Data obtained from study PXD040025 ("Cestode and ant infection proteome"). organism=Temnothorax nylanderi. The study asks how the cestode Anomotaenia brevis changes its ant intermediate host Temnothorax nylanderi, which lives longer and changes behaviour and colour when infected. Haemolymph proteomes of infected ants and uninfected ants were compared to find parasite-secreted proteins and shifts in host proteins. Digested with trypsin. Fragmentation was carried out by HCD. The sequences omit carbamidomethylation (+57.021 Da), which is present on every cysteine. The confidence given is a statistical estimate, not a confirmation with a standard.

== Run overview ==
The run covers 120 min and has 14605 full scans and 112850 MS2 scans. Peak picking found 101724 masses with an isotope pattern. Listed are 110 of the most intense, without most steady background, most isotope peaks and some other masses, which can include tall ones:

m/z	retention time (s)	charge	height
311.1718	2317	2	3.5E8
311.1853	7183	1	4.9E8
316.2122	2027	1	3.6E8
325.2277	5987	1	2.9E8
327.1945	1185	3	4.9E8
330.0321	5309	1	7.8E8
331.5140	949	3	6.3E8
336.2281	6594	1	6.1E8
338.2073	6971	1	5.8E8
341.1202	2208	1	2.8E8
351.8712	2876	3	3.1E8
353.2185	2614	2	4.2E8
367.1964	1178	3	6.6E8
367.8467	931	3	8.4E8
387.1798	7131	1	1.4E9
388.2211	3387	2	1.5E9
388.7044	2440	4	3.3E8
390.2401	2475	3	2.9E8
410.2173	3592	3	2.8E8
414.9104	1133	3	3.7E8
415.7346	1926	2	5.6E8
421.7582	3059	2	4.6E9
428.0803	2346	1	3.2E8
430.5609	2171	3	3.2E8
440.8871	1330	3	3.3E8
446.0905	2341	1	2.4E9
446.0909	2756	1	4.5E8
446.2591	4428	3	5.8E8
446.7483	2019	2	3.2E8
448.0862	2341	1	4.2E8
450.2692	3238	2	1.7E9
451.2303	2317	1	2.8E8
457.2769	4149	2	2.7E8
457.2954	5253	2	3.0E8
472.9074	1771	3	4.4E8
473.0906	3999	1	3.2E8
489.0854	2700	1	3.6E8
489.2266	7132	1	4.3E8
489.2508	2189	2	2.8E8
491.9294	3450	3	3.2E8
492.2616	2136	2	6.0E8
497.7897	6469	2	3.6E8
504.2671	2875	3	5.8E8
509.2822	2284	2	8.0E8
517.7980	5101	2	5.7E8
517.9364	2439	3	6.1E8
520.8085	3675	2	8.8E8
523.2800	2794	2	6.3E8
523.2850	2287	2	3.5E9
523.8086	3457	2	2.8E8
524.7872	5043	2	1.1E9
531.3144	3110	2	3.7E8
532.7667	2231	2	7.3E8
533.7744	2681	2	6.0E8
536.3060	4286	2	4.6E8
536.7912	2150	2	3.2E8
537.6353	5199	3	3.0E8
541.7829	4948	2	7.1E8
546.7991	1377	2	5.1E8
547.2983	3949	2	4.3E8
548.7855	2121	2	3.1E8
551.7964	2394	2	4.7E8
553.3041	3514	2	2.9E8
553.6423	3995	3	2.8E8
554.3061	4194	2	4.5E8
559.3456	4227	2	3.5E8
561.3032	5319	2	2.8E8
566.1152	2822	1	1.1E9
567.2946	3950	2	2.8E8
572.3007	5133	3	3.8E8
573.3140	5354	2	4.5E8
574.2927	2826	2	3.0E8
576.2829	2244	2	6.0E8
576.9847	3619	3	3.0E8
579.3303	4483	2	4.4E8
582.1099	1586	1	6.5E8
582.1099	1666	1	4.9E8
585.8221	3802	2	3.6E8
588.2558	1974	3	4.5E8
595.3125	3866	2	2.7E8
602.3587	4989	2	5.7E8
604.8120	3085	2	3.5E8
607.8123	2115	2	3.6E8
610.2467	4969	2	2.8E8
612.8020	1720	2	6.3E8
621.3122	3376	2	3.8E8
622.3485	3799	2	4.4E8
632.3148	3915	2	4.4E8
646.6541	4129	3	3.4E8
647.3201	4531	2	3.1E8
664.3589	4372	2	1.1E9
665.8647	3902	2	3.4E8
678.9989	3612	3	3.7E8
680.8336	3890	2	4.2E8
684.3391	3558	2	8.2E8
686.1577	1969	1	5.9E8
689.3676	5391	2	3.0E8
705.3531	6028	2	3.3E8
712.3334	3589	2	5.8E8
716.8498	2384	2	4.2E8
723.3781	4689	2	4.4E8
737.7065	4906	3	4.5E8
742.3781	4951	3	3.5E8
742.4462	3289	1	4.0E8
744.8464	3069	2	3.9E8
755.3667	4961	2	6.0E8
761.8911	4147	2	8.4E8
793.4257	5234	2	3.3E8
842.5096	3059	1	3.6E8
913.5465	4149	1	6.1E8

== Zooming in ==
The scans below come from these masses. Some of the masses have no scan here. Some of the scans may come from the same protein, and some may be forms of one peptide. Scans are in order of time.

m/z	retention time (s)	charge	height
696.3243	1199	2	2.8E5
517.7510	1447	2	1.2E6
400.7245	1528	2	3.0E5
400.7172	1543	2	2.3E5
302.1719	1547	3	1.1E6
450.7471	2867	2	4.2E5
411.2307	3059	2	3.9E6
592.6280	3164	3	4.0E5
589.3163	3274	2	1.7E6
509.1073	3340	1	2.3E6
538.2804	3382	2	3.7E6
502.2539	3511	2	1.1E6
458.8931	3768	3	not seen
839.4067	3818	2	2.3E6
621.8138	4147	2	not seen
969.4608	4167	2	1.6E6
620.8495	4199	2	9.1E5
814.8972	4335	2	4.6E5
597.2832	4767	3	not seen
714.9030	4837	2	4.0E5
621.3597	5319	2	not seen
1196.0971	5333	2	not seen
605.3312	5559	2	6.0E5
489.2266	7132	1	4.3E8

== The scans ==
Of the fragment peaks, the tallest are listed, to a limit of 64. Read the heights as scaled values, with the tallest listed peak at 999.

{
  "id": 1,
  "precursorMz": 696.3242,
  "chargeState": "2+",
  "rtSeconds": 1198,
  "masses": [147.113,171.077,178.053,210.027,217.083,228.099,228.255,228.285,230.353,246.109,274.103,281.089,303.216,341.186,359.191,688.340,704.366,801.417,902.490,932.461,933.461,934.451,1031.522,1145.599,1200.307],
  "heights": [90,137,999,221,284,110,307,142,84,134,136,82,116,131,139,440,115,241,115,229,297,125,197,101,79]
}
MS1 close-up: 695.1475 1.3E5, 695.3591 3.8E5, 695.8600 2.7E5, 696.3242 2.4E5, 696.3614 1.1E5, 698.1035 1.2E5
Matched peaks: 147.11 [y1]; 217.08 [b2]; 246.11 [a3]; 274.10 [b3]; 688.34 [y6]; 801.42 [y7]; 1031.52 [y9]
Best hit: TDGSETLGNQNQK
Confidence in the match: secure
Other candidates: none in contention

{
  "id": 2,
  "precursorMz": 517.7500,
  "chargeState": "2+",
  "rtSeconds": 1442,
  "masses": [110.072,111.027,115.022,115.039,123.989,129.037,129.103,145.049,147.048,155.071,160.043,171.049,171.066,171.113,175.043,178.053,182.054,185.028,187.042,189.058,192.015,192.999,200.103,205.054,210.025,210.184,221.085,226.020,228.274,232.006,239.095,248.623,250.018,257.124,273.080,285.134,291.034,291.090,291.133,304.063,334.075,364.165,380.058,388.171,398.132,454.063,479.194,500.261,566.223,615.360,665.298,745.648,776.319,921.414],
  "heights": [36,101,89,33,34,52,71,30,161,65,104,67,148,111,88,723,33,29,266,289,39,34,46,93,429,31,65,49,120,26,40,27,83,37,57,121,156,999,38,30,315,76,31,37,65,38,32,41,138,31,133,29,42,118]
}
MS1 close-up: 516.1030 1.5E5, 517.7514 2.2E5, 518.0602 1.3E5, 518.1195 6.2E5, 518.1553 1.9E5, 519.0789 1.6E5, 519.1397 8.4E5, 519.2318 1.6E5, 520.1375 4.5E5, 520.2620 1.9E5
Matched peaks: 129.10 [y1-H2O]; 171.11 [b2]; 364.17 [y3]; 388.17 [y7-H2O 2+]; 479.19 [y4]; 566.22 [y5]; 665.30 [y6]; 776.32 [y7-NH3]; 921.41 [y9]
Best hit: IGAQVSDCGK
Confidence in the match: probable
Other candidates: none in contention

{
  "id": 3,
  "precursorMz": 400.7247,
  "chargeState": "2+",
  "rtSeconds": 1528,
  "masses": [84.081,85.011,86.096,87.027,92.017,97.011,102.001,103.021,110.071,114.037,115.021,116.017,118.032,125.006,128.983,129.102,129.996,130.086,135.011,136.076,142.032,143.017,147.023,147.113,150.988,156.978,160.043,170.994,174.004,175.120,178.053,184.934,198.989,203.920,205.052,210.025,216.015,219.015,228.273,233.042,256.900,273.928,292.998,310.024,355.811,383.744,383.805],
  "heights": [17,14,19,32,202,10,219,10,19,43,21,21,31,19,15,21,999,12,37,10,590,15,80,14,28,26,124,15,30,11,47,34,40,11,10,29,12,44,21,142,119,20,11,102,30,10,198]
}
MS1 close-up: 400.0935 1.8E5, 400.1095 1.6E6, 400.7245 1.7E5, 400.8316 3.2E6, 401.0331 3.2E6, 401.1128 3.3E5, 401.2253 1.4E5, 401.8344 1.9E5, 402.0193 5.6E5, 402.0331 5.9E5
Matched peaks: none
Best hit: unidentified

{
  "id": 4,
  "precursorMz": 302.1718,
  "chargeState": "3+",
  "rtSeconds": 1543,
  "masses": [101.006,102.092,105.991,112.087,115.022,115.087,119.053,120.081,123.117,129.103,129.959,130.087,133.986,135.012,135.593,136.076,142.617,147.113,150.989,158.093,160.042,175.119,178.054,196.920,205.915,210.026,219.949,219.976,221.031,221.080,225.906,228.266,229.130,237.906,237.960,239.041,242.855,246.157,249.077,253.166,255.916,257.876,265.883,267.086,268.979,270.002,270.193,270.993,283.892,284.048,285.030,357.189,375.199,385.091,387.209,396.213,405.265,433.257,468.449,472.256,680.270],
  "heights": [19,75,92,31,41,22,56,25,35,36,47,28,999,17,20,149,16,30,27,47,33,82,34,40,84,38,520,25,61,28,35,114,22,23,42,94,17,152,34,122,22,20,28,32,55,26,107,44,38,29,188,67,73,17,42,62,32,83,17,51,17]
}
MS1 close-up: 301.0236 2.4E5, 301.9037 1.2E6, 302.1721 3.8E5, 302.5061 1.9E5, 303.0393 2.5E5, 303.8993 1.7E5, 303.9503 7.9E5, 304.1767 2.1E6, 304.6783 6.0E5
Matched peaks: 112.09 [Imm-R-NH3]; 136.08 [Imm-Y]; 158.09 [y1-NH3]; 175.12 [y1]; 229.13 [y2-NH3]; 246.16 [y2]; 253.17 [b2-NH3]; 270.19 [b2]; 357.19 [y3-H2O]; 375.20 [y3]; 387.21 [y6-H2O 2+]; 396.21 [y6 2+]; 405.27 [a3]; 433.26 [b3]; 472.26 [y4]
Best hit: IRYPEAR
Confidence in the match: secure
Other candidates: none in contention

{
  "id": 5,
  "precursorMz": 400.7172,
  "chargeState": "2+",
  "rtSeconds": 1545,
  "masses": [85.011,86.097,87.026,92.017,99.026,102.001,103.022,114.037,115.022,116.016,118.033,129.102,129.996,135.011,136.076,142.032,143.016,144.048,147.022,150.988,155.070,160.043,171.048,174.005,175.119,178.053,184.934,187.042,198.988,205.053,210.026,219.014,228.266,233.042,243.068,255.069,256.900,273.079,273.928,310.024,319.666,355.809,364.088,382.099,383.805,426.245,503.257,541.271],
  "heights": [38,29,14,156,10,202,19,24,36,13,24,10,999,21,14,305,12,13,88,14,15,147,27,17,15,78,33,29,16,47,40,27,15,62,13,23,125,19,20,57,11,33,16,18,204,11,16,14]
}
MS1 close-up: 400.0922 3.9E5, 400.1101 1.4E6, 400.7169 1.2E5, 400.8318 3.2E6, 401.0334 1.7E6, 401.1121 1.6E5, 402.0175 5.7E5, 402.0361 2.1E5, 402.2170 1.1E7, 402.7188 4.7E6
Matched peaks: 86.10 [Imm-L/I]; 175.12 [y1]; 503.26 [y5]
Best hit: SPIADAAR
Confidence in the match: outside chance
Other candidates: none in contention

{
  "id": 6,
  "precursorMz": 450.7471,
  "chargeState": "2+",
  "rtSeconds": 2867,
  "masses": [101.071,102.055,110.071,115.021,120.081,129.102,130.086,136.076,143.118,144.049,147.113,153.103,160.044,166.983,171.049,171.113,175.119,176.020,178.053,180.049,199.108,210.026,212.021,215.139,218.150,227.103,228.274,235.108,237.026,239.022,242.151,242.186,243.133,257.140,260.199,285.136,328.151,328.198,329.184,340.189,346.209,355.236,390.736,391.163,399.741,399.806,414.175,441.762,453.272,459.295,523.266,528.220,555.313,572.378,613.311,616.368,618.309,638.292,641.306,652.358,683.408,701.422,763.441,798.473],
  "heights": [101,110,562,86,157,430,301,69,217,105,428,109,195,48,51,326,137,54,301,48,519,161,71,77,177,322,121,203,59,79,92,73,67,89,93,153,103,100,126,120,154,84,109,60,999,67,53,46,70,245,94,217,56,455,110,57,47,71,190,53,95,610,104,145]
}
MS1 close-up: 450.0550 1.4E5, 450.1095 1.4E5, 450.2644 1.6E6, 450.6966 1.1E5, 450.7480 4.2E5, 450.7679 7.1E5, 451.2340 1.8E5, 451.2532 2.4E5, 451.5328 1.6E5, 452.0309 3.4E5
Matched peaks: 102.06 [Imm-E]; 110.07 [Imm-H]; 120.08 [Imm-F]; 129.10 [y1-H2O]; 130.09 [y1-NH3]; 147.11 [y1]; 242.19 [y2-H2O]; 257.14 [a2]; 260.20 [y2]; 285.14 [b2]; 391.16 [internal FEN]; 414.18 [b3]; 528.22 [b4]; 613.31 [a5]; 616.37 [y5]; 641.31 [b5]; 763.44 [y6]
Best hit: HFENLLK
Confidence in the match: probable
Other candidates: none in contention
Further peaks fit a co-eluting peptide: TPEILQAK (2+, m/z 450.26): 199.11 [b2]; 218.15 [y2]; 328.15 [b3]; 346.21 [y3]; 459.30 [y4]; 572.38 [y5]; 701.42 [y6]; 798.47 [y7]

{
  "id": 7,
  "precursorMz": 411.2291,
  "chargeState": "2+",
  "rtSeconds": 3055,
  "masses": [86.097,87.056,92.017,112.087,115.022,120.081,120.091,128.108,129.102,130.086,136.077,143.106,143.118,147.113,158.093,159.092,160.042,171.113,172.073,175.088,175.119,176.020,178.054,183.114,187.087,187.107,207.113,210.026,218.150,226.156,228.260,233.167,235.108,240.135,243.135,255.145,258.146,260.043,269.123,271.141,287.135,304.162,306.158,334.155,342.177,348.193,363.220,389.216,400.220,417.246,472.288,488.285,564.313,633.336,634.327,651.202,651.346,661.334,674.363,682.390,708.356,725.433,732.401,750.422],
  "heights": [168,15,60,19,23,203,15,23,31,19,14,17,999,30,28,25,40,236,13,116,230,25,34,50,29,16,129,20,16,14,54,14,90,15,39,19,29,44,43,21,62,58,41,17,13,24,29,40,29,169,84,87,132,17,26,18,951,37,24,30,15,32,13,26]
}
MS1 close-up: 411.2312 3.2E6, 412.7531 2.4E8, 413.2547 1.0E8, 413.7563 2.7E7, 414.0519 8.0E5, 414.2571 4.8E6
Matched peaks: 86.10 [Imm-L/I]; 112.09 [Imm-R-NH3]; 120.08 [Imm-F]; 143.12 [a2]; 158.09 [y1-NH3]; 171.11 [b2]; 175.12 [y1]; 187.11 [internal VS]; 207.11 [internal SF-CO]; 235.11 [internal SF]; 240.14 [b3-H2O]; 243.14 [internal IE]; 258.15 [b3]; 287.14 [y2-NH3]; 304.16 [y2]; 348.19 [internal SFI]; 400.22 [y3-NH3]; 417.25 [y3]; 564.31 [y4]; 633.34 [y5-H2O]; 634.33 [y5-NH3]; 651.35 [y5]; 732.40 [y6-H2O]; 750.42 [y6]
Best hit: AVSFIER
Confidence in the match: probable
Other candidates: none in contention

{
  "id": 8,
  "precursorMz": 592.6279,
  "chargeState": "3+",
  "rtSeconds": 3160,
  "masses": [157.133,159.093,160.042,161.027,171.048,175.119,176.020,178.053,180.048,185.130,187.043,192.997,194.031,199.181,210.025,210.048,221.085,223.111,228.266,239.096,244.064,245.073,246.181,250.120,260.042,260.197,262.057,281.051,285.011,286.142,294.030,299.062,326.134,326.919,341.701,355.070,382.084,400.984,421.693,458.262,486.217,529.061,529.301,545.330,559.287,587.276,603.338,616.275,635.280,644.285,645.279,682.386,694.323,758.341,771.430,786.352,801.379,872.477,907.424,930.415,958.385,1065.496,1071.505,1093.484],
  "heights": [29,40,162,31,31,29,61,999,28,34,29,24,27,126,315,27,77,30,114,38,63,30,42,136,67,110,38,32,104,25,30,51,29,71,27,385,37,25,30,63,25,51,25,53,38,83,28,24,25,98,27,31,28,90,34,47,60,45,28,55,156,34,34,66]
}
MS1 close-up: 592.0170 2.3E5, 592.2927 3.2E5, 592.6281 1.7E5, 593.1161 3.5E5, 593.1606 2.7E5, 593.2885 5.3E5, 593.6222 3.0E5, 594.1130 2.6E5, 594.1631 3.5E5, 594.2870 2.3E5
Matched peaks: 260.20 [y2]; 341.70 [y6 2+]; 545.33 [y5]; 559.29 [a5]; 587.28 [b5]; 635.28 [b11-H2O 2+]; 644.29 [b11 2+]; 682.39 [y6]; 758.34 [b13 2+]; 801.38 [b7]; 930.42 [b8]; 1071.51 [y9-H2O]; 1093.48 [b9]
Best hit: RDESVVDEYHGVEIK isolated at M+1
Confidence in the match: secure
Other candidates: none in contention

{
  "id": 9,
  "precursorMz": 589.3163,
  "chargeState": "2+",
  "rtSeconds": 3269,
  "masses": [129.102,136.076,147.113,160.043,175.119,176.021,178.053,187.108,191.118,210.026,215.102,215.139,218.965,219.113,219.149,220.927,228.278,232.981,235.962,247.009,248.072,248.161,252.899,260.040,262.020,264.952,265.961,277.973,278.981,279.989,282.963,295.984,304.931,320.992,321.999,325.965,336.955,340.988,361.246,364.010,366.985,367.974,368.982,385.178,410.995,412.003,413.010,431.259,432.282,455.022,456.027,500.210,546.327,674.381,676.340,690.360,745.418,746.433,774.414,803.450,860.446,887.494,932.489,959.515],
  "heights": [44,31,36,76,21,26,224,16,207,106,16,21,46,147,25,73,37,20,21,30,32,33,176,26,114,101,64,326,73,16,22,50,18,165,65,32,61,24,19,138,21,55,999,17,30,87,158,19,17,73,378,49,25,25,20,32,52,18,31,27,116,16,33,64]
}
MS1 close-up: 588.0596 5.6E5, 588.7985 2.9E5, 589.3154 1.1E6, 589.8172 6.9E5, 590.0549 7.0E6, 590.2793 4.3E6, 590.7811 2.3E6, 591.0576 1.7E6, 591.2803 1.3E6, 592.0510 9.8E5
Matched peaks: 129.10 [y1-H2O]; 147.11 [y1]; 191.12 [a2]; 219.11 [b2]; 248.16 [y2]; 361.25 [y3]; 432.28 [y4]; 546.33 [y5]; 674.38 [y6]; 745.42 [y7]; 860.45 [y8]; 959.52 [y9]
Best hit: AFVDAQNAITK
Confidence in the match: probable
Other candidates: none in contention

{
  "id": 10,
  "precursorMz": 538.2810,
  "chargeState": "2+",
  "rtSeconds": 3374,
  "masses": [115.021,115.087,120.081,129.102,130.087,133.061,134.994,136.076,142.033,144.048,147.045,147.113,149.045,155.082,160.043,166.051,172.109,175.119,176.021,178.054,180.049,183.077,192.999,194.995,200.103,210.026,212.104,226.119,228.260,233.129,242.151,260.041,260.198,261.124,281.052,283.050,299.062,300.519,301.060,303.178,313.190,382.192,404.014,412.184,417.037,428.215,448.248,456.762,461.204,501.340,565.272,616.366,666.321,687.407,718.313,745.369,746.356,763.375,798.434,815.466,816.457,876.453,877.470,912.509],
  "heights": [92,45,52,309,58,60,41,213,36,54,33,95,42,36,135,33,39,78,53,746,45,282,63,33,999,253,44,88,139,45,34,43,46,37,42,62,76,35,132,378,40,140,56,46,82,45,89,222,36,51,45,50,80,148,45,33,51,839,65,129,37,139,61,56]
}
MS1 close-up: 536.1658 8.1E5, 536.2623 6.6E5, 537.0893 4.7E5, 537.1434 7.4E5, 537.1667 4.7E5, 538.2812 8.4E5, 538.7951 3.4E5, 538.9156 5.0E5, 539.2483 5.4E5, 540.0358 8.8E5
Matched peaks: 120.08 [Imm-F]; 172.11 [a2]; 175.12 [y1]; 183.08 [b2-NH3]; 200.10 [b2]; 242.15 [internal QI]; 303.18 [y2]; 313.19 [b3]; 382.19 [y6 2+]; 461.20 [internal PTFD]; 565.27 [y4]; 666.32 [y5]; 745.37 [y6-H2O]; 763.38 [y6]; 876.45 [y7]
Best hit: AQIPTFDQR
Confidence in the match: secure
Other candidates: none in contention

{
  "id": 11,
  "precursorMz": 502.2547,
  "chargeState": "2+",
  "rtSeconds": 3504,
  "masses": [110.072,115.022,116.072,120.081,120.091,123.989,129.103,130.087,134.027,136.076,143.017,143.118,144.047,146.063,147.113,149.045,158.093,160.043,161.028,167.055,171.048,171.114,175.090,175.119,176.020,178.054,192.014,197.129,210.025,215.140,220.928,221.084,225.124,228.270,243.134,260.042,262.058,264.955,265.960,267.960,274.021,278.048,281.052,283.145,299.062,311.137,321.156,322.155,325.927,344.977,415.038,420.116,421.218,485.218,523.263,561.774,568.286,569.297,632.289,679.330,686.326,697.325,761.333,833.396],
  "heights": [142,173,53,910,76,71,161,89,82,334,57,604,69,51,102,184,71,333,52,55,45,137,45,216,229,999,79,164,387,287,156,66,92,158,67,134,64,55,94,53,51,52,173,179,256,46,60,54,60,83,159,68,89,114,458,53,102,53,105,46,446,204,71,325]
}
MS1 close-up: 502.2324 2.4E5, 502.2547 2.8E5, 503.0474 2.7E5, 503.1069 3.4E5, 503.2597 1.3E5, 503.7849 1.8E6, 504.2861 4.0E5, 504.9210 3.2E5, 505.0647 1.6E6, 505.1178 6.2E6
Matched peaks: 120.08 [Imm-F]; 136.08 [Imm-Y]; 143.12 [a2]; 158.09 [y1-NH3]; 171.11 [b2]; 175.12 [y1]; 321.16 [y2-NH3]; 523.26 [y4]; 686.33 [y5]; 833.40 [y6]
Best hit: GIFYGQYR
Confidence in the match: favoured
Other candidates: none in contention

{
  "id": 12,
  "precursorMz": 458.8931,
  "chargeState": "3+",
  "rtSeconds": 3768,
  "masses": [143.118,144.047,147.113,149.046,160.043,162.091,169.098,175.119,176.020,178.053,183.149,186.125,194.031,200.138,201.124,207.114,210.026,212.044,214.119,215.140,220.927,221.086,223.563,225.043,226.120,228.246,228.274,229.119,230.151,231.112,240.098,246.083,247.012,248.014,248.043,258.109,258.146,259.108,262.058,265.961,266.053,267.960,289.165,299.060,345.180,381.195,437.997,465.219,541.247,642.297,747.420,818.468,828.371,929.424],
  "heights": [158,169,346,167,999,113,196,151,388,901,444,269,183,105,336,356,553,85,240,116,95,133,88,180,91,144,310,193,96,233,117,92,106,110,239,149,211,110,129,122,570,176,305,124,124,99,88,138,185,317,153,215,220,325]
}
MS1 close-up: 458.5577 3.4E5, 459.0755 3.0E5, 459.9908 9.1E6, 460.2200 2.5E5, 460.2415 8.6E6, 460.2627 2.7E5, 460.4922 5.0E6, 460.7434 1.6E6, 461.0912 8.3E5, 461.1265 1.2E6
Matched peaks: 175.12 [y1]; 207.11 [a2]; 289.17 [y2]; 465.22 [y7 2+]; 541.25 [y4]; 642.30 [y5]; 828.37 [y6]; 929.42 [y7]
Best hit: FSPITWTHDNR isolated at M+1
Confidence in the match: secure
Other candidates: none in contention

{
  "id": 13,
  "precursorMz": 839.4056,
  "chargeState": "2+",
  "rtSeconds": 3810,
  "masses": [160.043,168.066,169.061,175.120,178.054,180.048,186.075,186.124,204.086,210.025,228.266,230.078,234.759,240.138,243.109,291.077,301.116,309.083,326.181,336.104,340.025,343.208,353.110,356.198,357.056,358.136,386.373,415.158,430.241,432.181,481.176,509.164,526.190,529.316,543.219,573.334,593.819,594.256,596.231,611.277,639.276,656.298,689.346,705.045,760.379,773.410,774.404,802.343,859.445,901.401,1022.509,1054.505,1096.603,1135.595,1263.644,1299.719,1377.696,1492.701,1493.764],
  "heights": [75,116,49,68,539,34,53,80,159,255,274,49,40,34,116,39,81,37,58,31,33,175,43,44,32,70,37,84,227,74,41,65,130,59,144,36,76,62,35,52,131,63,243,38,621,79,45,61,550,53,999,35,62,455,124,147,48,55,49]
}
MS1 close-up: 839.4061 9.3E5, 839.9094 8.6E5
Matched peaks: 169.06 [b2-NH3]; 175.12 [y1]; 230.08 [internal ND]; 243.11 [internal NQ]; 301.12 [b3]; 326.18 [y3-NH3]; 343.21 [y3]; 358.14 [internal DNQ]; 415.16 [b4]; 430.24 [y4]; 526.19 [b5-NH3]; 529.32 [y5]; 543.22 [b5]; 639.28 [b6-NH3]; 656.30 [b6]; 689.35 [y6]; 760.38 [y7]; 802.34 [b7-NH3]; 859.45 [y8]; 901.40 [b8-NH3]; 1022.51 [y9]; 1135.60 [y10]; 1263.64 [y11]; 1377.70 [y12]; 1492.70 [y13]
Best hit: ANDNQLYVACVSPAR
Confidence in the match: secure
Other candidates: none in contention

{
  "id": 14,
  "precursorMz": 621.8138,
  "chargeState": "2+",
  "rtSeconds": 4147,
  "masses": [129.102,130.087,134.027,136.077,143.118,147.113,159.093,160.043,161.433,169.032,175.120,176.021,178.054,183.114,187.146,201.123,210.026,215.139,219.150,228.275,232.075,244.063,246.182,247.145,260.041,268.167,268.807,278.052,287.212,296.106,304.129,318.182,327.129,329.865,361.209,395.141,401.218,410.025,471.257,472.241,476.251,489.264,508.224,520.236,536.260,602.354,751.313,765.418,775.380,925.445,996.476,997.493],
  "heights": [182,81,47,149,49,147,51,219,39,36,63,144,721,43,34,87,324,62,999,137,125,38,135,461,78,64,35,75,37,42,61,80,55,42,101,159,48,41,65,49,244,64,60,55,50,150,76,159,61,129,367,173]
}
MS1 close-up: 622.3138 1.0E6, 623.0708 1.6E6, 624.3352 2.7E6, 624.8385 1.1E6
Matched peaks: 129.10 [y1-H2O]; 130.09 [y1-NH3]; 136.08 [Imm-Y]; 147.11 [y1]; 219.15 [a2]; 232.08 [internal AC]; 246.18 [y2]; 247.15 [b2]; 318.18 [b3]; 361.21 [y3]; 395.14 [internal ACY]; 471.26 [y4-H2O]; 472.24 [y4-NH3]; 489.26 [y4]; 508.22 [internal ACYI]; 602.35 [y5]; 765.42 [y6]; 925.45 [y7]; 996.48 [y8]
Best hit: FVACYIQDVK
Confidence in the match: secure
Other candidates: none in contention

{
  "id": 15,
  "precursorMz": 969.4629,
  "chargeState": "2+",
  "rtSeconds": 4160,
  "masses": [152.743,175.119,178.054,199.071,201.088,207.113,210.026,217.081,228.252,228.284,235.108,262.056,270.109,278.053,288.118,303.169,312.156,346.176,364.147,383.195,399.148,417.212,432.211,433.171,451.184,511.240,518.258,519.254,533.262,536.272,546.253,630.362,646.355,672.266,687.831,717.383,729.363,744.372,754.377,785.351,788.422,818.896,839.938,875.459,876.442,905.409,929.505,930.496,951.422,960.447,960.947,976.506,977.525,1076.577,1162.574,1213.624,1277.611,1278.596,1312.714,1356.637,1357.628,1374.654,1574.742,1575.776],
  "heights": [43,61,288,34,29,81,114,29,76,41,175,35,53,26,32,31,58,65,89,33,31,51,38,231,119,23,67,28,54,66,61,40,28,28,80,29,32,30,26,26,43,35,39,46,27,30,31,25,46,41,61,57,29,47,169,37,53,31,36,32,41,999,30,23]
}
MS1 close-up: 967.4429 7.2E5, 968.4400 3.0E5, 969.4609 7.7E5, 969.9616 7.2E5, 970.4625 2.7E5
Matched peaks: 175.12 [y1]; 199.07 [internal ES-H2O]; 201.09 [internal AE]; 207.11 [a2]; 217.08 [internal ES]; 235.11 [b2]; 270.11 [internal PDG]; 288.12 [internal AES]; 364.15 [b3]; 383.20 [internal IPDG]; 433.17 [b4-H2O]; 451.18 [b4]; 533.26 [y5]; 546.25 [b5-H2O]; 646.36 [y6]; 687.83 [y14 2+]; 717.38 [y7]; 744.37 [y15 2+]; 788.42 [y8]; 875.46 [y9]; 960.45 [prec-H2O 2+]; 960.95 [prec-NH3 2+]; 976.51 [y10]; 1162.57 [y12]; 1277.61 [y13]; 1356.64 [y14-H2O]; 1357.63 [y14-NH3]; 1374.65 [y14]
Best hit: YAESIPDGETSAALSEAAR
Confidence in the match: secure
Other candidates: none in contention

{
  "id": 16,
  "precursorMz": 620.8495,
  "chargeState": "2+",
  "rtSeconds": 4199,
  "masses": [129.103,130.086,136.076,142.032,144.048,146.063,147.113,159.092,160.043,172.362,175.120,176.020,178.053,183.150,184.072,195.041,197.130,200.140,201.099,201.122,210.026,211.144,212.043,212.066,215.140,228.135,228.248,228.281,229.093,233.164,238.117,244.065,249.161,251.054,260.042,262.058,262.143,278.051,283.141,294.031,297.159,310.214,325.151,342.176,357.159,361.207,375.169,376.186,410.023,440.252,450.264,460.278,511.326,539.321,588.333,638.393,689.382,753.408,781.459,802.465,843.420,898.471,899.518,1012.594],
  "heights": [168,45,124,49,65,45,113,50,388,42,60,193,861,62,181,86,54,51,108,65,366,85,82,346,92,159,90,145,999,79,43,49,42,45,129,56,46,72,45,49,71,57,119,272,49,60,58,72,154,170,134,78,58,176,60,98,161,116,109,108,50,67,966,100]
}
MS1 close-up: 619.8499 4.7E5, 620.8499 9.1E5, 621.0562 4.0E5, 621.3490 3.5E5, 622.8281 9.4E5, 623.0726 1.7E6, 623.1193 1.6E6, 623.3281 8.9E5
Matched peaks: 129.10 [y1-H2O]; 130.09 [y1-NH3]; 147.11 [y1]; 183.15 [internal LP-CO]; 197.13 [internal LT-H2O]; 200.14 [internal NL-CO]; 201.10 [a2]; 211.14 [internal LP]; 212.07 [b2-NH3]; 215.14 [internal LT]; 228.14 [internal NL]; 229.09 [b2]; 262.14 [y2]; 325.15 [b3-NH3]; 342.18 [b3]; 361.21 [y3]; 440.25 [internal PLTQ]; 450.26 [y8 2+]; 460.28 [y4]; 539.32 [internal PLTQV]; 588.33 [y5]; 689.38 [y6]; 802.47 [y7]; 899.52 [y8]; 1012.59 [y9]
Best hit: NNLPLTQVVDK
Confidence in the match: secure
Other candidates: none in contention

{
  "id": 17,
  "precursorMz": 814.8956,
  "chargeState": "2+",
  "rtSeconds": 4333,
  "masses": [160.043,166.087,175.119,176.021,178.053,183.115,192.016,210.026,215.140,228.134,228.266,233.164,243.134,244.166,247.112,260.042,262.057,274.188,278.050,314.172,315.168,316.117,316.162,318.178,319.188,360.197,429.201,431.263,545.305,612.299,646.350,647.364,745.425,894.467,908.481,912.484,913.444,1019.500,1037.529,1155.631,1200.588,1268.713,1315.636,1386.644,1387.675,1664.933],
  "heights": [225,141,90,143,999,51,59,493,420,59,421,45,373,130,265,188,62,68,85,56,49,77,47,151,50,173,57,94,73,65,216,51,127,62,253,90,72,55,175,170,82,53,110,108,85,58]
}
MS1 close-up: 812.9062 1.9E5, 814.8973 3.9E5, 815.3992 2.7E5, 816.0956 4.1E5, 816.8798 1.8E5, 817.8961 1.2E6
Matched peaks: 215.14 [a2]; 243.13 [b2]; 314.17 [b3]; 315.17 [internal VTN]; 316.12 [internal EAD]; 318.18 [y3]; 429.20 [b4]; 431.26 [y4]; 545.31 [y5]; 646.35 [y6]; 745.43 [y7]; 908.48 [y8]; 1019.50 [y9-H2O]; 1037.53 [y9]; 1200.59 [y10]; 1315.64 [y11]; 1386.64 [y12]
Best hit: LEADYEYVTNIGNK
Confidence in the match: secure
Other candidates: none in contention

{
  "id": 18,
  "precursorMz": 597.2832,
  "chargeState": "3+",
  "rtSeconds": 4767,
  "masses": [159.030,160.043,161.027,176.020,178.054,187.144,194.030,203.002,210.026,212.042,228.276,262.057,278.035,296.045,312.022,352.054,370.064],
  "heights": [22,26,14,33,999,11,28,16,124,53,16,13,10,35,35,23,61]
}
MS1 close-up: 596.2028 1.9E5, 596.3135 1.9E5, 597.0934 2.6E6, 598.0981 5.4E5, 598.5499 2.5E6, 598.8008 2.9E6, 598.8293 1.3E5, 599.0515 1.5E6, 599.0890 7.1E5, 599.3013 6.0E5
Matched peaks: none
Best hit: no confident match

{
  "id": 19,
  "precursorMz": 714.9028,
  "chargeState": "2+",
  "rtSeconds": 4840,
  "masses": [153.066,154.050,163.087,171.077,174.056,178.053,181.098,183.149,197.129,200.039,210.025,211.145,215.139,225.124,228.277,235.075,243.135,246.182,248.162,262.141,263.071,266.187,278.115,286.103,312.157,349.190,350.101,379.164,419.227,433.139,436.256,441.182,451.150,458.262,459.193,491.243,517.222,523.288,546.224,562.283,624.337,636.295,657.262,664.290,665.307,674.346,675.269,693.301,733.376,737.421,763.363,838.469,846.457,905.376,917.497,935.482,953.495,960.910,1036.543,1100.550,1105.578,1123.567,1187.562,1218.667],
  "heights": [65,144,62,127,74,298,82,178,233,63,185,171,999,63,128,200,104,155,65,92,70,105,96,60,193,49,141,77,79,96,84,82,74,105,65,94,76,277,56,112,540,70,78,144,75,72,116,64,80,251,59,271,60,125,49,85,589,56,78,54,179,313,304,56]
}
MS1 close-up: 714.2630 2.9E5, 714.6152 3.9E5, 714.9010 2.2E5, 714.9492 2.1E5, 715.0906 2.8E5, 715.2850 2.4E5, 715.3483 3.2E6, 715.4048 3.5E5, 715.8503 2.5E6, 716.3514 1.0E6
Matched peaks: 183.15 [a2]; 211.15 [b2]; 248.16 [y2]; 458.26 [y4-H2O]; 733.38 [y7]; 846.46 [y8]; 917.50 [y9]; 1105.58 [y11]; 1218.67 [y12]
Best hit: IPLSTALAGEDITK
Confidence in the match: probable
Other candidates: none in contention

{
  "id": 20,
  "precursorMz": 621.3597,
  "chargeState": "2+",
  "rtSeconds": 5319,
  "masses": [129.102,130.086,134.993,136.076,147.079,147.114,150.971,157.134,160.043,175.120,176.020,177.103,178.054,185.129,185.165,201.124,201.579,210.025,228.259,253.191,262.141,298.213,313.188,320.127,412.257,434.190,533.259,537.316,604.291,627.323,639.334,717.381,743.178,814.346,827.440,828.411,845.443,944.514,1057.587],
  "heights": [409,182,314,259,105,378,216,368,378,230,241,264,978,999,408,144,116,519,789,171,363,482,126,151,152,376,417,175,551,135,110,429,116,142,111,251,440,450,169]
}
Matched peaks: 129.10 [y1-H2O]; 130.09 [y1-NH3]; 147.11 [y1]; 157.13 [a2]; 185.13 [b2]; 262.14 [y2]; 298.21 [b3]; 313.19 [internal QLA]; 412.26 [internal ALVQ]; 434.19 [y4]; 533.26 [y5]; 604.29 [y6]; 717.38 [y7]; 827.44 [y8-H2O]; 828.41 [y8-NH3]; 845.44 [y8]; 944.51 [y9]; 1057.59 [y10]
Best hit: LALVQLAVGDDK
Confidence in the match: secure
Other candidates: none in contention

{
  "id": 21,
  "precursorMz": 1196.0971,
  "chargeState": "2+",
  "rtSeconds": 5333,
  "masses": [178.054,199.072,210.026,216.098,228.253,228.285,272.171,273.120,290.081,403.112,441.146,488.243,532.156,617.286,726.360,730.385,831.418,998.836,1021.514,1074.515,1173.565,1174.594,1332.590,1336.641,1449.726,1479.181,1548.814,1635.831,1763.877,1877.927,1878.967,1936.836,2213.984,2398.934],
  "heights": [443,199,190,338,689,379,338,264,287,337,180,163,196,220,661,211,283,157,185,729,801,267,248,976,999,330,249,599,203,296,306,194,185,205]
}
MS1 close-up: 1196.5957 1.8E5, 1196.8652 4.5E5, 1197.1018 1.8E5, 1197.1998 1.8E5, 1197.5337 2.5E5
Matched peaks: 199.07 [b2-NH3]; 216.10 [b2]; 272.17 [y2]; 273.12 [b3]; 488.24 [y4]; 617.29 [y5]; 730.39 [y6]; 831.42 [y7]; 1074.52 [y9]; 1173.57 [y10]; 1336.64 [y11]; 1449.73 [y12]; 1548.81 [y13]; 1635.83 [y14]; 1763.88 [y15]; 1877.93 [y16]
Best hit: NTGLQNQSVLYVQDTLESEPR
Confidence in the match: favoured
Other candidates: NTGLQNQSVIYVQDTLESEPR (outside chance)
Mass alone cannot separate the I and L versions.

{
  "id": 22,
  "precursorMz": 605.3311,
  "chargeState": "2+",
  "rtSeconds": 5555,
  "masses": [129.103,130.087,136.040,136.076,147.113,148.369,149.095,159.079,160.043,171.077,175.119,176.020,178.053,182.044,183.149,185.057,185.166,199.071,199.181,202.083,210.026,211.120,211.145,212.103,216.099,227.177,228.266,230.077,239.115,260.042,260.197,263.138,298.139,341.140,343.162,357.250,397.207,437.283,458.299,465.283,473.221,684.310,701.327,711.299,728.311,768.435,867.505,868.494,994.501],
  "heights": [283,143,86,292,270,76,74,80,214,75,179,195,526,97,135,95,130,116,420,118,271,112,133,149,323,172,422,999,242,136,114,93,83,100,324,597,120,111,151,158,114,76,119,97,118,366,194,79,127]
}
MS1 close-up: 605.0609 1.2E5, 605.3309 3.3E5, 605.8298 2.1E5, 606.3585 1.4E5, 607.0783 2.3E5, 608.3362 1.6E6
Matched peaks: 129.10 [y1-H2O]; 130.09 [y1-NH3]; 136.08 [Imm-Y]; 147.11 [y1]; 202.08 [a2]; 230.08 [b2]; 260.20 [y2]; 343.16 [b3]; 357.25 [y3]; 458.30 [y4]; 768.44 [y6]; 867.51 [y7]
Best hit: DNLVYFTPLK
Confidence in the match: secure
Other candidates: none in contention

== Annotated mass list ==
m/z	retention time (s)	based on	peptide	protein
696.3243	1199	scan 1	TDGSETLGNQNQK	Prolyl endopeptidase (A0A6J1PXC1)
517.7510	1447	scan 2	IGAQVSDCGK	Prolyl endopeptidase (A0A6J1PXC1)
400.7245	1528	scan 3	unknown	-
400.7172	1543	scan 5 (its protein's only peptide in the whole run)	SPIADAAR (only a guess)	Trichohyalin-like (A0A6J1Q0E3), if the peptide is right (rests on one peptide)
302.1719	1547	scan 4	IRYPEAR	Prolyl endopeptidase (A0A6J1PXC1)
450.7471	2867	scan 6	HFENLLK	Prolyl endopeptidase (A0A6J1PXC1)
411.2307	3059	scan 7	AVSFIER	omega-amidase (A0A4S2K2M0)
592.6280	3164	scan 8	RDESVVDEYHGVEIK isolated at M+1	Prolyl endopeptidase (A0A6J1PXC1)
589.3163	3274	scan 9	AFVDAQNAITK	Prolyl endopeptidase (A0A6J1PXC1)
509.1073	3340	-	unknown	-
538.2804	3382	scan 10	AQIPTFDQR	omega-amidase (A0A4S2K2M0)
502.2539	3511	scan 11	GIFYGQYR (uncertain)	Prolyl endopeptidase (A0A6J1PXC1), if the peptide is right
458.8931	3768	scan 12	FSPITWTHDNR isolated at M+1	Prolyl endopeptidase (A0A6J1PXC1)
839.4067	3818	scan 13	ANDNQLYVACVSPAR	omega-amidase (A0A4S2K2M0)
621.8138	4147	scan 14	FVACYIQDVK	Prolyl endopeptidase (A0A6J1PXC1)
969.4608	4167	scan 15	YAESIPDGETSAALSEAAR	omega-amidase (A0A4S2K2M0)
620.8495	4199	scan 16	NNLPLTQVVDK	Prolyl endopeptidase (A0A6J1PXC1)
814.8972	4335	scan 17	LEADYEYVTNIGNK	Prolyl endopeptidase (A0A6J1PXC1)
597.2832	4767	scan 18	unknown	-
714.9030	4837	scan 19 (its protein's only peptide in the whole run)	IPLSTALAGEDITK	Neuroplastin isoform X1 (A0A6J1PLS8) (rests on one peptide)
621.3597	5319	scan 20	LALVQLAVGDDK	omega-amidase (A0A4S2K2M0)
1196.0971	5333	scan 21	NTGLQNQSVLYVQDTLESEPR (I or L uncertain)	Prolyl endopeptidase (A0A6J1PXC1)
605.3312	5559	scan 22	DNLVYFTPLK	Prolyl endopeptidase (A0A6J1PXC1)
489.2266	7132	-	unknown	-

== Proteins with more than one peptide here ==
- Scans 1, 2, 4, 6, 8, 9, 12, 14, 16, 17, 21 and 22: 12 peptides of Prolyl endopeptidase (LOC112455882, A0A6J1PXC1, Temnothorax curvispinosus). These scans cover residues 72-93, 109-119, 159-179, 241-251, 265-277, 304-313, 325-334, 341-365, 415-424 and 672-678 of its 774 residues. Scan 11 may belong here too.
- Scans 7, 10, 13, 15 and 20: 5 peptides of omega-amidase (DBV15_06632, A0A4S2K2M0, Temnothorax longispinosus). These scans cover residues 461-472, 479-485, 507-525, 648-662 and 708-716 of its 729 residues.